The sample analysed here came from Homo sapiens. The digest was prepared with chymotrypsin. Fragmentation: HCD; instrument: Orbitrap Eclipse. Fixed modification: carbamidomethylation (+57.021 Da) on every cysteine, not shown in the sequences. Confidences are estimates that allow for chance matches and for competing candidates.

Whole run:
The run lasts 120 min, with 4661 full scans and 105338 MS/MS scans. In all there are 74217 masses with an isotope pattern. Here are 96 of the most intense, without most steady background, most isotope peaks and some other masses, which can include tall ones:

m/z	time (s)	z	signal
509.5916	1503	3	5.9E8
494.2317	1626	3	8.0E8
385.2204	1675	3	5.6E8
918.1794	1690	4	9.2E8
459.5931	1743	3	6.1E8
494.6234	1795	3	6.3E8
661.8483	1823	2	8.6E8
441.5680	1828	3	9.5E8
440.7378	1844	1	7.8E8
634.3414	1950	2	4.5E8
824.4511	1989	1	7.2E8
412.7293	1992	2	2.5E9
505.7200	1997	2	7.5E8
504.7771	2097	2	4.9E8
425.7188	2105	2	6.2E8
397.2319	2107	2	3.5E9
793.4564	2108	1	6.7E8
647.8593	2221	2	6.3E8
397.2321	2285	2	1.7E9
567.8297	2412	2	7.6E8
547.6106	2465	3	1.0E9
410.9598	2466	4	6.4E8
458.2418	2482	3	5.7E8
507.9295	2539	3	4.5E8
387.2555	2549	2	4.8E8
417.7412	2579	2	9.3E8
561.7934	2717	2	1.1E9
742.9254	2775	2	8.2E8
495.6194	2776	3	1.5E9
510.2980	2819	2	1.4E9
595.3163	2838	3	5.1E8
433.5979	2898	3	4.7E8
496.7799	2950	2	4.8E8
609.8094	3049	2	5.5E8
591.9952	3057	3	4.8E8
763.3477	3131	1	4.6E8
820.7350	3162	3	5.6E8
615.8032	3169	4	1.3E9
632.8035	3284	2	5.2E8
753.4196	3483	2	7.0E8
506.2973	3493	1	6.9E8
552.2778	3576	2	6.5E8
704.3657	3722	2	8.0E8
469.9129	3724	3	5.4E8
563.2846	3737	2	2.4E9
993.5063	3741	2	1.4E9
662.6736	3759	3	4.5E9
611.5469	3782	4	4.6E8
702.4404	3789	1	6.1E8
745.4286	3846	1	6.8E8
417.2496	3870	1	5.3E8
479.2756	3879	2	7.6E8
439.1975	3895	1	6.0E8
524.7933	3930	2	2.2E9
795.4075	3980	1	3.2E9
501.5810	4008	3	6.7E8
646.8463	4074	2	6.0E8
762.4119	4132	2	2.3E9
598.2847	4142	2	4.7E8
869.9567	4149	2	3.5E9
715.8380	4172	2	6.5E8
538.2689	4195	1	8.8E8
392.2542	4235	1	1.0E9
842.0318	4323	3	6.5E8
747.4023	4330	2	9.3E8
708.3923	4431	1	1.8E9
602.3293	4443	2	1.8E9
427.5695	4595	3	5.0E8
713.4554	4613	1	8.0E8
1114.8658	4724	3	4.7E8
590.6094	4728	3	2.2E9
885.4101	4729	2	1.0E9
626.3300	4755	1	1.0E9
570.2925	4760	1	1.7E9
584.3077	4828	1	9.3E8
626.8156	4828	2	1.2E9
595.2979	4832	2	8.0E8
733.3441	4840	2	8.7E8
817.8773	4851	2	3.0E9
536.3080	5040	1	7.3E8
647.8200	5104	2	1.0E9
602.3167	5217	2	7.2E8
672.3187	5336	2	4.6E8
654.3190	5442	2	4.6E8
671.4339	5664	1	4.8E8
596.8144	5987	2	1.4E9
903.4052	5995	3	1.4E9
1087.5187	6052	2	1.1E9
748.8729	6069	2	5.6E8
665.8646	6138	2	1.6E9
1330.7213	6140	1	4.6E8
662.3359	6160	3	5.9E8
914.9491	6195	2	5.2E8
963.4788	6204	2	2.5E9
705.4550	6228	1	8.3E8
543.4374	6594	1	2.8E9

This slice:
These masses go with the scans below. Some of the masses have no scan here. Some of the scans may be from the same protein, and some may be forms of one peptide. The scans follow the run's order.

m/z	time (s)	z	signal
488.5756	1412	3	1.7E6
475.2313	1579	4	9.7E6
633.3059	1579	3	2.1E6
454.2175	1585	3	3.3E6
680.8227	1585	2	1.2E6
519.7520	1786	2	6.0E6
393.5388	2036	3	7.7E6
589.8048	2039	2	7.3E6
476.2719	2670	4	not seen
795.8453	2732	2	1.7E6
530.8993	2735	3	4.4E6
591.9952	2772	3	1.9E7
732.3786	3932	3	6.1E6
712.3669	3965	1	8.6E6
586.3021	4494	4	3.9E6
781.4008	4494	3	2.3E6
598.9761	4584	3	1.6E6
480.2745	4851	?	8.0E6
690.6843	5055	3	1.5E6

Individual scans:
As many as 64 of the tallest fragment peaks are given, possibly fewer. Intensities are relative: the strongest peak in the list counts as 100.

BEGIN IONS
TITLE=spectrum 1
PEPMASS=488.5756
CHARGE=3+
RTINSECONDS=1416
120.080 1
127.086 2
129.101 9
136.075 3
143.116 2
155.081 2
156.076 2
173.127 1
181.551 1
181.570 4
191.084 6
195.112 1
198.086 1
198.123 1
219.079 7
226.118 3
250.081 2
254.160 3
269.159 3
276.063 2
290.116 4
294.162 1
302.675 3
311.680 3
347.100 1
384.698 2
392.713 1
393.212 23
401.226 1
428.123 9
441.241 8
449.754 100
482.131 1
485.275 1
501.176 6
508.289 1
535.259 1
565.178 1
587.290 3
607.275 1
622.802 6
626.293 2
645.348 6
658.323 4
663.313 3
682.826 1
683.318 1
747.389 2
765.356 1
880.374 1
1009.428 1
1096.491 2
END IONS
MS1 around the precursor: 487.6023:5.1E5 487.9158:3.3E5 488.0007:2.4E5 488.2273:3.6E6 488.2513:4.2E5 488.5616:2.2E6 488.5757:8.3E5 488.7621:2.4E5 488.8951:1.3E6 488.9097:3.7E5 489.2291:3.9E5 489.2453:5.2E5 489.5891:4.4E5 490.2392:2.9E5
Peak labels: 269.159 [y2]; 535.259 [y4]; 765.356 [y6]; 880.374 [y7]; 1009.428 [y8]; 682.826 [y12(2+)]; 129.101 [a2]
Best hit: VGGIKEDTEEHHL (confidence 0.90)
Source protein: Heterogeneous nuclear ribonucleoproteins A2/B1 (HNRNPA2B1, P22626) (or a close relative)

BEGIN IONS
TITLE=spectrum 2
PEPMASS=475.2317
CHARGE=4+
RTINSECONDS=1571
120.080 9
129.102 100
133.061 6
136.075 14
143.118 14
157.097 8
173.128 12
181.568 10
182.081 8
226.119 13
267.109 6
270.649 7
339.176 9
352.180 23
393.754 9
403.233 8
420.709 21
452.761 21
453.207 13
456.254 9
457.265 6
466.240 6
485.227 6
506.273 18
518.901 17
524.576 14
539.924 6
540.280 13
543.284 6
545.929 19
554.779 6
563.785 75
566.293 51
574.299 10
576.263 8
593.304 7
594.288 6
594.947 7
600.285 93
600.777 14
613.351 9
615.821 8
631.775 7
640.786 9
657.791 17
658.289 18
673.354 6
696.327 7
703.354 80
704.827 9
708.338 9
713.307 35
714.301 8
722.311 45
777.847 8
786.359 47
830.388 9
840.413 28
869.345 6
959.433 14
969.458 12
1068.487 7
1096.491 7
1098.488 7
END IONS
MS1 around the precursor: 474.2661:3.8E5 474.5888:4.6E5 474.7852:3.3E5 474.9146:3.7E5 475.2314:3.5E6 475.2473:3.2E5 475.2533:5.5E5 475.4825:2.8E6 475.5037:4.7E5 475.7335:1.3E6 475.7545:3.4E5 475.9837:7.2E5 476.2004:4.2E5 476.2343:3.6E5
Peak labels: 182.081 [y1]; 453.207 [y3]; 566.293 [y4]; 703.354 [y5]; 352.180 [y5(2+)]; 840.413 [y6]; 420.709 [y6(2+)]; 969.458 [y7]; 485.227 [y7(2+)]; 1098.488 [y8]; 657.791 [y10(2+)]; 722.311 [y11(2+)]; 786.359 [y12(2+)]; 524.576 [y12(3+)]; 157.097 [b2]; 713.307 [y11-18(2+)]; 777.847 [y12-17(2+)]; 129.102 [a2]; 267.109 [int EH]; 136.075 [imm Y]; 658.289 [y10(2+) isotope]
Best hit: VGGIKEDTEEHHLRDY (confidence 0.99)
Source protein: Heterogeneous nuclear ribonucleoproteins A2/B1 (HNRNPA2B1, P22626) (or a close relative)

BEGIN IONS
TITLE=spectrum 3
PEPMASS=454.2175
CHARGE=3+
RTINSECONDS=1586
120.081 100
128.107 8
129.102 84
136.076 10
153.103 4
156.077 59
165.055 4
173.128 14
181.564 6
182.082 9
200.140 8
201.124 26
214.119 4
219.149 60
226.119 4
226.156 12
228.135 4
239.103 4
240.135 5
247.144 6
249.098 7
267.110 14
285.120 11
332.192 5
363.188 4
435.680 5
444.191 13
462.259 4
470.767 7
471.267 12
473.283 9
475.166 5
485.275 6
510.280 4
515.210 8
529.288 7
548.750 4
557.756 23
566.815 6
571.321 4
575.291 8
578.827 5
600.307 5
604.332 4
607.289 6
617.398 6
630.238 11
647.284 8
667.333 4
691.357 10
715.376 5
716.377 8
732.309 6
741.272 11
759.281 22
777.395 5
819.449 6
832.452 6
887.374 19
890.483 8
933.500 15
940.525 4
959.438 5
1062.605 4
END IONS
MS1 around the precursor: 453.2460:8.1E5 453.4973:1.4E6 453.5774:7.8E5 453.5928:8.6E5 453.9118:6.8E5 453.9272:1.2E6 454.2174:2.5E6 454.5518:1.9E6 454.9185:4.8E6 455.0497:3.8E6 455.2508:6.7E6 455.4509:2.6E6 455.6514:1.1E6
Peak labels: 156.077 [y1]; 285.120 [y2]; 515.210 [y4]; 630.238 [y5]; 759.281 [y6]; 887.374 [y7]; 444.191 [y7(2+)]; 557.756 [y10(2+)]; 607.289 [y11(2+)]; 247.144 [b2]; 267.110 [y2-18]; 741.272 [y6-18]; 435.680 [y7-17(2+)]; 548.750 [y10-18(2+)]; 219.149 [a2]; 214.119 [int VGG]; 228.135 [int GGI]; 475.166 [int EDTE]; 120.081 [imm F]
Best hit: FVGGIKEDTEEH (confidence 0.99)
Source protein: Heterogeneous nuclear ribonucleoproteins A2/B1 (HNRNPA2B1, P22626) (or a close relative)

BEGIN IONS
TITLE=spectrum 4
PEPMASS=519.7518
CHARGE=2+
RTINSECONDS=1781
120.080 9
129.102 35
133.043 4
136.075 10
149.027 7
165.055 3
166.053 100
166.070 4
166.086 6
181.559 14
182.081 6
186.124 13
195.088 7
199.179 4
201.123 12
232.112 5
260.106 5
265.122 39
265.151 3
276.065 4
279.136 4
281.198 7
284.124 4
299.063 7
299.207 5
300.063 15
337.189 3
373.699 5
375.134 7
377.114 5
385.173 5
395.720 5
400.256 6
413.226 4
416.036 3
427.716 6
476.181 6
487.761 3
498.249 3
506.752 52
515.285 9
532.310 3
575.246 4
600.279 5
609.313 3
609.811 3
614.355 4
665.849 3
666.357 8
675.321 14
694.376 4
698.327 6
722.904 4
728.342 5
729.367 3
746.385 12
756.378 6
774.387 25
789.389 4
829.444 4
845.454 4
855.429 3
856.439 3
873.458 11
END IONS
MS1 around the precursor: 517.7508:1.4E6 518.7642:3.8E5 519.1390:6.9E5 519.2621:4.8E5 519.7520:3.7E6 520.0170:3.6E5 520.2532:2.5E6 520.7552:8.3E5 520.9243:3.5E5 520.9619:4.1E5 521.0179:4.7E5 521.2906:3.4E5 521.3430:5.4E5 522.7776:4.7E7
Peak labels: 166.053 [y1]; 265.122 [y2]; 186.124 [b2]; 299.207 [b3]; 400.256 [b4]; 515.285 [b5]; 675.321 [b6]; 774.387 [b7]; 873.458 [b8]; 201.123 [y2-64]; 575.246 [y5-64]; 281.198 [b3-18]; 498.249 [b5-17]; 756.378 [b7-18]; 855.429 [b8-18]; 856.439 [b8-17]; 746.385 [a7]; 845.454 [a8]; 232.112 [int CV-28]; 260.106 [int CV]; 276.065 [int DC]; 375.134 [int DCV]; 377.114 [int TDC]; 476.181 [int TDCV]; 133.043 [imm C(cam)]
Best hit: GKLTDCVVM[+15.9949] (confidence 0.99)
Source protein: Heterogeneous nuclear ribonucleoproteins A2/B1 (HNRNPA2B1, P22626)

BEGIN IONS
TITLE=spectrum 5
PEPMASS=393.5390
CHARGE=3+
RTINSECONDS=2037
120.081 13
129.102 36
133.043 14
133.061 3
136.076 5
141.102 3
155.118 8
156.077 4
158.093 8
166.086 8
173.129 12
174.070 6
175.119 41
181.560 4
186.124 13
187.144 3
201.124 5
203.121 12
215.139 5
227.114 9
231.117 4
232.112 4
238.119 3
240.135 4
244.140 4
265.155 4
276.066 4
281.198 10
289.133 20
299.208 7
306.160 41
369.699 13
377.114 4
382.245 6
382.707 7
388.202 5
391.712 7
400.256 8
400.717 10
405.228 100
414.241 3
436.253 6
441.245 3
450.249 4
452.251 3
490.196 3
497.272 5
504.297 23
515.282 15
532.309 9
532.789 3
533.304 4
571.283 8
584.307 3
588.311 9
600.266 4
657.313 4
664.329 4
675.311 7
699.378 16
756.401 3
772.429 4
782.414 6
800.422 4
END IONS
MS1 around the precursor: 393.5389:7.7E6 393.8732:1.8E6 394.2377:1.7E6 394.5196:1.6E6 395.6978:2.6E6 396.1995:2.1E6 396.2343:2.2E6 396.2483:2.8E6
Compared with scan 4, this peptide measures about 140.11 Da heavier. The peaks in common include scan 4's b2, b3, b4, b5 and b6. Shifted by that mass: that scan's y1 to 306.160 (y2 here), y2 to 405.228 (y3 here).
Peak labels: 175.119 [y1]; 306.160 [y2]; 405.228 [y3]; 504.297 [y4]; 664.329 [y5]; 186.124 [b2]; 299.208 [b3]; 400.256 [b4]; 515.282 [b5]; 675.311 [b6]; 158.093 [y1-17]; 289.133 [y2-17]; 388.202 [y3-17]; 244.140 [y4-17(2+)]; 281.198 [b3-18]; 141.102 [b3-18(2+)]; 382.245 [b4-18]; 497.272 [b5-18]; 187.144 [int LT-28]; 203.121 [int VM-28]; 215.139 [int LT]; 231.117 [int VM]; 276.066 [int DC]; 377.114 [int TDC]; 490.196 [int LTDC]; 133.043 [imm C(cam)]
Best hit: GKLTDCVVMR (confidence 0.99)
Source protein: Heterogeneous nuclear ribonucleoproteins A2/B1 (HNRNPA2B1, P22626)

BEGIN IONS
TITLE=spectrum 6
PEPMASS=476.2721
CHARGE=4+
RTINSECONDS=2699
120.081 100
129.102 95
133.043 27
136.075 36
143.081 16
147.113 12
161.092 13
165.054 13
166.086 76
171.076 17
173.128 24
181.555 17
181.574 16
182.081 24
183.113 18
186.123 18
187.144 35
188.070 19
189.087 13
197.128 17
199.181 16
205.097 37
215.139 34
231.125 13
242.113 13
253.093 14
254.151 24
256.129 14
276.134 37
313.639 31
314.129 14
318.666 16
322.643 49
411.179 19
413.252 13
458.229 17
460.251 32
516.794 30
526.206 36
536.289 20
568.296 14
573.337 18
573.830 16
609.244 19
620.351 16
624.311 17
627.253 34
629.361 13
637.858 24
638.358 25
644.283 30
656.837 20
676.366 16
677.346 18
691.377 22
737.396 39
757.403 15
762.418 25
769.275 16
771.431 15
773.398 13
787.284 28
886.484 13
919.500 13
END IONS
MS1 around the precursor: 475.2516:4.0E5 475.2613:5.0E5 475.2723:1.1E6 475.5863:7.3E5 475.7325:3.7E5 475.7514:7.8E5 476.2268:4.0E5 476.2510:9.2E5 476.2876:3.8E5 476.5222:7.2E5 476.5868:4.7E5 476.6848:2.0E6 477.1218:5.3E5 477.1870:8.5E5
Peak labels: 147.113 [y1]; 183.113 [y5(3+)]; 919.500 [y8]; 460.251 [y8(2+)]; 516.794 [y9(2+)]; 573.337 [y10(2+)]; 637.858 [y11(2+)]; 186.123 [b2]; 757.403 [b7]; 129.102 [y1-18]; 638.358 [y11(2+) isotope]
Best hit: GKIDTIEIITDRQSGKK (confidence 0.90)
Source protein: Heterogeneous nuclear ribonucleoproteins A2/B1 (HNRNPA2B1, P22626)

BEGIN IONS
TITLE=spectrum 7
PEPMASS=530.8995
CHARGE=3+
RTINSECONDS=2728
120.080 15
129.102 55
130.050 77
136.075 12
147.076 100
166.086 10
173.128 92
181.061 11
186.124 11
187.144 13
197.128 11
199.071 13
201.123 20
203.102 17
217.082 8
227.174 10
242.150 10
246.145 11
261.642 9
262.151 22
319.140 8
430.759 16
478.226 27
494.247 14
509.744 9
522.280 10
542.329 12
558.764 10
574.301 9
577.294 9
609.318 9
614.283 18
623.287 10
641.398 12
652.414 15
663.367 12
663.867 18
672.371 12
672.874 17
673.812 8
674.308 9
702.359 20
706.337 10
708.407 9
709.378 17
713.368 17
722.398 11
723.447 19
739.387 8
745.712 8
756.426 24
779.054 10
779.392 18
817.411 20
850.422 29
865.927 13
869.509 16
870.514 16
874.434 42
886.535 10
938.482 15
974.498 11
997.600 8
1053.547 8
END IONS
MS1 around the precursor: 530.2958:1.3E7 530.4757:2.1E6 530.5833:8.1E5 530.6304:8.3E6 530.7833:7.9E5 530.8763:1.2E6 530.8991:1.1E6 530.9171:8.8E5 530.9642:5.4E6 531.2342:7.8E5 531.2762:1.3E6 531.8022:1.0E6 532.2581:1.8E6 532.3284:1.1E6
Peak labels: 166.086 [y1]; 713.368 [y5]; 850.422 [y6]; 494.247 [y7(2+)]; 558.764 [y8(2+)]; 623.287 [y9(2+)]; 673.812 [y10(2+)]; 614.283 [y9-18(2+)]; 217.082 [a2]; 120.080 [imm F]; 136.075 [imm Y]; 674.308 [y10(2+) isotope]
Best hit: EDTEEHHLRDYF (confidence 0.90)
Source protein: Heterogeneous nuclear ribonucleoproteins A2/B1 (HNRNPA2B1, P22626) (or a close relative)

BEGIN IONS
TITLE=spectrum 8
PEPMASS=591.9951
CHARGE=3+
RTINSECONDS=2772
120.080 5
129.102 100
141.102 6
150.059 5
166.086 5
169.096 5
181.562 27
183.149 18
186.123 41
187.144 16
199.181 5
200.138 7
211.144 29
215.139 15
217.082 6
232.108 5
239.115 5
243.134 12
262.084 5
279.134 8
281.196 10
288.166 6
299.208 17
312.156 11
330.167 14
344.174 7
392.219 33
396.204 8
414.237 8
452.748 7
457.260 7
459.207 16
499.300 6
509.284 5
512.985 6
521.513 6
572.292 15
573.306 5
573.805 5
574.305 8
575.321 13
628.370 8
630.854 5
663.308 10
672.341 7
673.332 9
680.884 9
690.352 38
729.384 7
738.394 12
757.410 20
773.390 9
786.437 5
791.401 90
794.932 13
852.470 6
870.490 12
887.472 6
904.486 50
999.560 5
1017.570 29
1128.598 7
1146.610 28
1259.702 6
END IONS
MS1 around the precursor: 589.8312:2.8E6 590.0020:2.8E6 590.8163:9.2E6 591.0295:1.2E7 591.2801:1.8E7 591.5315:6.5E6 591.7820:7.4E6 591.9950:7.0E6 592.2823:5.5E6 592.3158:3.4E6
Relative to scan 6, this peptide measures about 128.10 Da lighter. Shared peaks include scan 6's b2 and b7. Moved by the same mass, divided by the ion's charge: scan 6's y8 to 791.401 (y7 here), y8(2+) to 396.204 (y7(2+) here), y9(2+) to 452.748 (y8(2+) here), y10(2+) to 509.284 (y9(2+) here), y11(2+) to 573.805 (y10(2+) here).
Peak labels: 575.321 [y5]; 288.166 [y5(2+)]; 690.352 [y6]; 791.401 [y7]; 396.204 [y7(2+)]; 904.486 [y8]; 452.748 [y8(2+)]; 1017.570 [y9]; 509.284 [y9(2+)]; 1146.610 [y10]; 573.805 [y10(2+)]; 1259.702 [y11]; 680.884 [y12(2+)]; 738.394 [y13(2+)]; 794.932 [y14(2+)]; 186.123 [b2]; 299.208 [b3]; 414.237 [b4]; 628.370 [b6]; 757.410 [b7]; 870.490 [b8]; 129.102 [y1-18]; 672.341 [y6-18]; 673.332 [y6-17]; 773.390 [y7-18]; 887.472 [y8-17]; 999.560 [y9-18]; 1128.598 [y10-18]; 729.384 [y13-18(2+)]; 169.096 [b2-17]; 281.196 [b3-18]; 141.102 [b3-18(2+)]; 852.470 [b8-18]; 187.144 [int TI-28]; 215.139 [int TI]; 217.082 [int DT]; 243.134 [int IE]; 312.156 [int IDT-18]; 330.167 [int IDT]; 459.207 [int DTIE]
Best hit: GKIDTIEIITDRQSGK (confidence 0.99)
Source protein: Heterogeneous nuclear ribonucleoproteins A2/B1 (HNRNPA2B1, P22626)

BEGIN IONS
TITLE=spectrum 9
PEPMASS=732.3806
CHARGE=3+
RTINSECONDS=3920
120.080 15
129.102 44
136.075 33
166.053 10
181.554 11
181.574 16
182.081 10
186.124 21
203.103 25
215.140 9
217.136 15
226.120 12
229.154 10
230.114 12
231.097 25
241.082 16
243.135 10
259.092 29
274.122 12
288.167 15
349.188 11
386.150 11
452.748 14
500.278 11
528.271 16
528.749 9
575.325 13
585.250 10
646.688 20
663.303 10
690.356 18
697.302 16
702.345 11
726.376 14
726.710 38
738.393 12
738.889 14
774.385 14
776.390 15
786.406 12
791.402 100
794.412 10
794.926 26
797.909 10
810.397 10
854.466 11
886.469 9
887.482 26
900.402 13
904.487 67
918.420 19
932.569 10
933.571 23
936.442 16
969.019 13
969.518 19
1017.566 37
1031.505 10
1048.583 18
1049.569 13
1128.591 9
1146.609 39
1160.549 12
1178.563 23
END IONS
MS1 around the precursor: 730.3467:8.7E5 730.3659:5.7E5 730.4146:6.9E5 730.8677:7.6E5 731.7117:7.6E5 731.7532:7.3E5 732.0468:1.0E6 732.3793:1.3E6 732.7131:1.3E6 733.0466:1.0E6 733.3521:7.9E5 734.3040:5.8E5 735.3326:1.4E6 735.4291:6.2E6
Against scan 8, this peptide measures about 421.16 Da heavier. The peaks in common include that scan's y6, y7, y8, y8(2+), y9, y10, y13(2+) and y14(2+). Shifted by that mass: scan 8's b7 to 1178.563 (b10 here).
Peak labels: 575.325 [y5]; 288.167 [y5(2+)]; 690.356 [y6]; 791.402 [y7]; 904.487 [y8]; 452.748 [y8(2+)]; 1017.566 [y9]; 1146.609 [y10]; 738.393 [y13(2+)]; 794.926 [y14(2+)]; 887.482 [y16(2+)]; 969.019 [y17(2+)]; 259.092 [b2]; 936.442 [b8]; 1178.563 [b10]; 129.102 [y1-18]; 186.124 [y2-18]; 774.385 [y7-17]; 886.469 [y8-18]; 500.278 [y9-18(2+)]; 1128.591 [y10-18]; 786.406 [y14-17(2+)]; 241.082 [b2-18]; 702.345 [b6-18]; 918.420 [b8-18]; 1031.505 [b9-18]; 1160.549 [b10-18]; 231.097 [a2]; 726.376 [prec-18(3+)]; 726.710 [prec-17(3+)]; 215.140 [int TI]; 243.135 [int IE]; 349.188 [int YGK]; 136.075 [imm Y]; 738.889 [y13(2+) isotope]; 969.518 [y17(2+) isotope]
Best hit: EEYGKIDTIEIITDRQSGK (confidence 0.99)
Source protein: Heterogeneous nuclear ribonucleoproteins A2/B1 (HNRNPA2B1, P22626)

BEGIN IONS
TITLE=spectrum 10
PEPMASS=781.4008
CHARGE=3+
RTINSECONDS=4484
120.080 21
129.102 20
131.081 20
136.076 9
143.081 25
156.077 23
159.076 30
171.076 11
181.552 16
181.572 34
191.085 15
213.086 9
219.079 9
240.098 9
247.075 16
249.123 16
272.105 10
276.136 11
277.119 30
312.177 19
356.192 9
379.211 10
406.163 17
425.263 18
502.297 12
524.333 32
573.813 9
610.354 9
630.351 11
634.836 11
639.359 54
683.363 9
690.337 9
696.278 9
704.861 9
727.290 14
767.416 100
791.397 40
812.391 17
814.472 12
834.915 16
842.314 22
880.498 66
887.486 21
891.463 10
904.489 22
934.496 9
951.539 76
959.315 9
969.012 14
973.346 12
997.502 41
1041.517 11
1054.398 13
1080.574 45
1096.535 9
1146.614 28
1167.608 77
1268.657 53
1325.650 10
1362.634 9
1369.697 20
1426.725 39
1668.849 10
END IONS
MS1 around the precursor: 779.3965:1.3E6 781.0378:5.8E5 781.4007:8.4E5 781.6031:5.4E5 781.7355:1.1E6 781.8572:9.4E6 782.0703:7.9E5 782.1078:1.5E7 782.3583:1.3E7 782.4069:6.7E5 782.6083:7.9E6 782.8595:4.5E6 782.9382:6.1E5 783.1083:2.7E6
Compared with scan 9, this peptide measures about 147.06 Da heavier. Recurring here: scan 9's y7, y8, y10, y16(2+) and y17(2+). Shifted by that mass: scan 9's b2 to 406.163 (b3 here), b10 to 1325.650 (b11 here).
Peak labels: 791.397 [y7]; 904.489 [y8]; 1146.614 [y10]; 573.813 [y10(2+)]; 630.351 [y11(2+)]; 887.486 [y16(2+)]; 969.012 [y17(2+)]; 277.119 [b2]; 406.163 [b3]; 1325.650 [b11]; 129.102 [y1-18]; 249.123 [a2]; 120.080 [imm F]; 136.076 [imm Y]
Best hit: FEEYGKIDTIEIITDRQSGK (confidence 0.90)
Source protein: Heterogeneous nuclear ribonucleoproteins A2/B1 (HNRNPA2B1, P22626)

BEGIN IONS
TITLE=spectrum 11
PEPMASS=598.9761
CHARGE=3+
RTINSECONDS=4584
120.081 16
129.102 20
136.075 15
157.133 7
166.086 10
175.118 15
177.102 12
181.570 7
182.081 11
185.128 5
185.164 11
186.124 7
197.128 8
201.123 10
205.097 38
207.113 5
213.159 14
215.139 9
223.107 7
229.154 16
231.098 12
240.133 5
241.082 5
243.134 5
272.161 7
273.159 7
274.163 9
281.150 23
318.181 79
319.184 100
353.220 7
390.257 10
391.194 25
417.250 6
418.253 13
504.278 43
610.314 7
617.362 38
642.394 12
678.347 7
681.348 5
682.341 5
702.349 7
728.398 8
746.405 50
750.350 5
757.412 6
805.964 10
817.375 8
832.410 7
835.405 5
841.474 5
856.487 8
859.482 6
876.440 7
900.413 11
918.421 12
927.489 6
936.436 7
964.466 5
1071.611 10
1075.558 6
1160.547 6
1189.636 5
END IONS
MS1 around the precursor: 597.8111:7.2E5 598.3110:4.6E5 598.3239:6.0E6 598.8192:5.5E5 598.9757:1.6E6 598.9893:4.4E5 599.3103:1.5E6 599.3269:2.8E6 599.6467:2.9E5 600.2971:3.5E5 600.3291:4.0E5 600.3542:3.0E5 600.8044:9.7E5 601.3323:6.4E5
Relative to scan 9, this peptide measures about 400.21 Da lighter. The peaks in common include scan 9's b8. Moved by the same mass: that scan's y7 to 391.194 (y3 here), y8 to 504.278 (y4 here), y9 to 617.362 (y5 here), y10 to 746.405 (y6 here).
Peak labels: 175.118 [y1]; 391.194 [y3]; 504.278 [y4]; 617.362 [y5]; 746.405 [y6]; 859.482 [y7]; 1075.558 [y9]; 936.436 [b8]; 728.398 [y6-18]; 841.474 [y7-18]; 241.082 [b2-18]; 702.349 [b6-18]; 817.375 [b7-18]; 918.421 [b8-18]; 1160.547 [b10-18]; 231.098 [a2]; 136.075 [imm Y]
Best hit: EEYGKIDTIEIITDR (confidence 0.99)
Source protein: Heterogeneous nuclear ribonucleoproteins A2/B1 (HNRNPA2B1, P22626)

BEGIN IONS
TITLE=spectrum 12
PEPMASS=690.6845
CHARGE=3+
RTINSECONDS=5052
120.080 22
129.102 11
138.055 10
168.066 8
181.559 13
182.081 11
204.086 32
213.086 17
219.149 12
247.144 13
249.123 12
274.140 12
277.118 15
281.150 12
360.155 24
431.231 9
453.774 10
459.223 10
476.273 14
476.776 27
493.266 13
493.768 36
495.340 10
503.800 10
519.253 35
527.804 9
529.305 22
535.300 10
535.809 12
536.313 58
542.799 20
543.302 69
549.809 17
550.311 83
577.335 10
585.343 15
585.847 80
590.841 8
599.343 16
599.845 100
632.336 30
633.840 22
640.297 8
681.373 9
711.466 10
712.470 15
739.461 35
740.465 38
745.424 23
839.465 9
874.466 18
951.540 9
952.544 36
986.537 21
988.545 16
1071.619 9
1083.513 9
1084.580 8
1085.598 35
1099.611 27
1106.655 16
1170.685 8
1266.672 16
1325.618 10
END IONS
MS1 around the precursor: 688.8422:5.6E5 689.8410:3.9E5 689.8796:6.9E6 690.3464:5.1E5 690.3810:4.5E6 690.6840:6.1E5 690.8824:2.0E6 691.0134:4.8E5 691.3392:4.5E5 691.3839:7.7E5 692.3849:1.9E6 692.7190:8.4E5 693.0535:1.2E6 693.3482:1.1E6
Compared with scan 10, this peptide measures about 272.15 Da lighter. The peaks in common include scan 10's b2. Moved by the same mass: that scan's y7 to 519.253 (y4 here), y8 to 632.336 (y5 here), y10 to 874.466 (y7 here).
Peak labels: 519.253 [y4]; 632.336 [y5]; 745.424 [y6]; 874.466 [y7]; 277.118 [b2]; 1083.513 [b9]; 1325.618 [b11]; 249.123 [a2]; 120.080 [imm F]
Best hit: FEEYGKIDTIEIITDRQ (confidence 0.90)
Source protein: Heterogeneous nuclear ribonucleoproteins A2/B1 (HNRNPA2B1, P22626)

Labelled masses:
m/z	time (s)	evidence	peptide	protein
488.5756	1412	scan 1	VGGIKEDTEEHHL	HNRNPA2B1 (or a close relative)
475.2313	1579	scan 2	VGGIKEDTEEHHLRDY	HNRNPA2B1 (or a close relative)
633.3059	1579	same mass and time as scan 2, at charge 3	VGGIKEDTEEHHLRDY	HNRNPA2B1 (or a close relative)
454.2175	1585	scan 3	FVGGIKEDTEEH	HNRNPA2B1 (or a close relative)
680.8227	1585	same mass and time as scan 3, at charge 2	FVGGIKEDTEEH	HNRNPA2B1 (or a close relative)
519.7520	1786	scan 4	GKLTDCVVM[+15.9949]	HNRNPA2B1
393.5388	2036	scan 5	GKLTDCVVMR	HNRNPA2B1
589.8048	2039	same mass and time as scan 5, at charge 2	GKLTDCVVMR	HNRNPA2B1
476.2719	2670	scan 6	GKIDTIEIITDRQSGKK	HNRNPA2B1
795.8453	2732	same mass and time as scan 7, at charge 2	EDTEEHHLRDYF	HNRNPA2B1 (or a close relative)
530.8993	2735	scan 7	EDTEEHHLRDYF	HNRNPA2B1 (or a close relative)
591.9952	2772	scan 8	GKIDTIEIITDRQSGK	HNRNPA2B1
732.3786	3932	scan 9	EEYGKIDTIEIITDRQSGK	HNRNPA2B1
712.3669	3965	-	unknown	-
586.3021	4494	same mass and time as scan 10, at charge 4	FEEYGKIDTIEIITDRQSGK	HNRNPA2B1
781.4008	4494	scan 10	FEEYGKIDTIEIITDRQSGK	HNRNPA2B1
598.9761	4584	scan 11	EEYGKIDTIEIITDR	HNRNPA2B1
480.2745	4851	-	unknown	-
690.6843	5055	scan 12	FEEYGKIDTIEIITDRQ	HNRNPA2B1

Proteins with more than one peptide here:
- Scans 1, 2, 3, 4, 5, 6, 7, 8, 9, 10, 11 and 12: 12 peptides of Heterogeneous nuclear ribonucleoproteins A2/B1 (HNRNPA2B1, P22626). These scans cover residues 45-54 and 115-152 of its 353 residues. 4 of the peptides could also come from a close relative.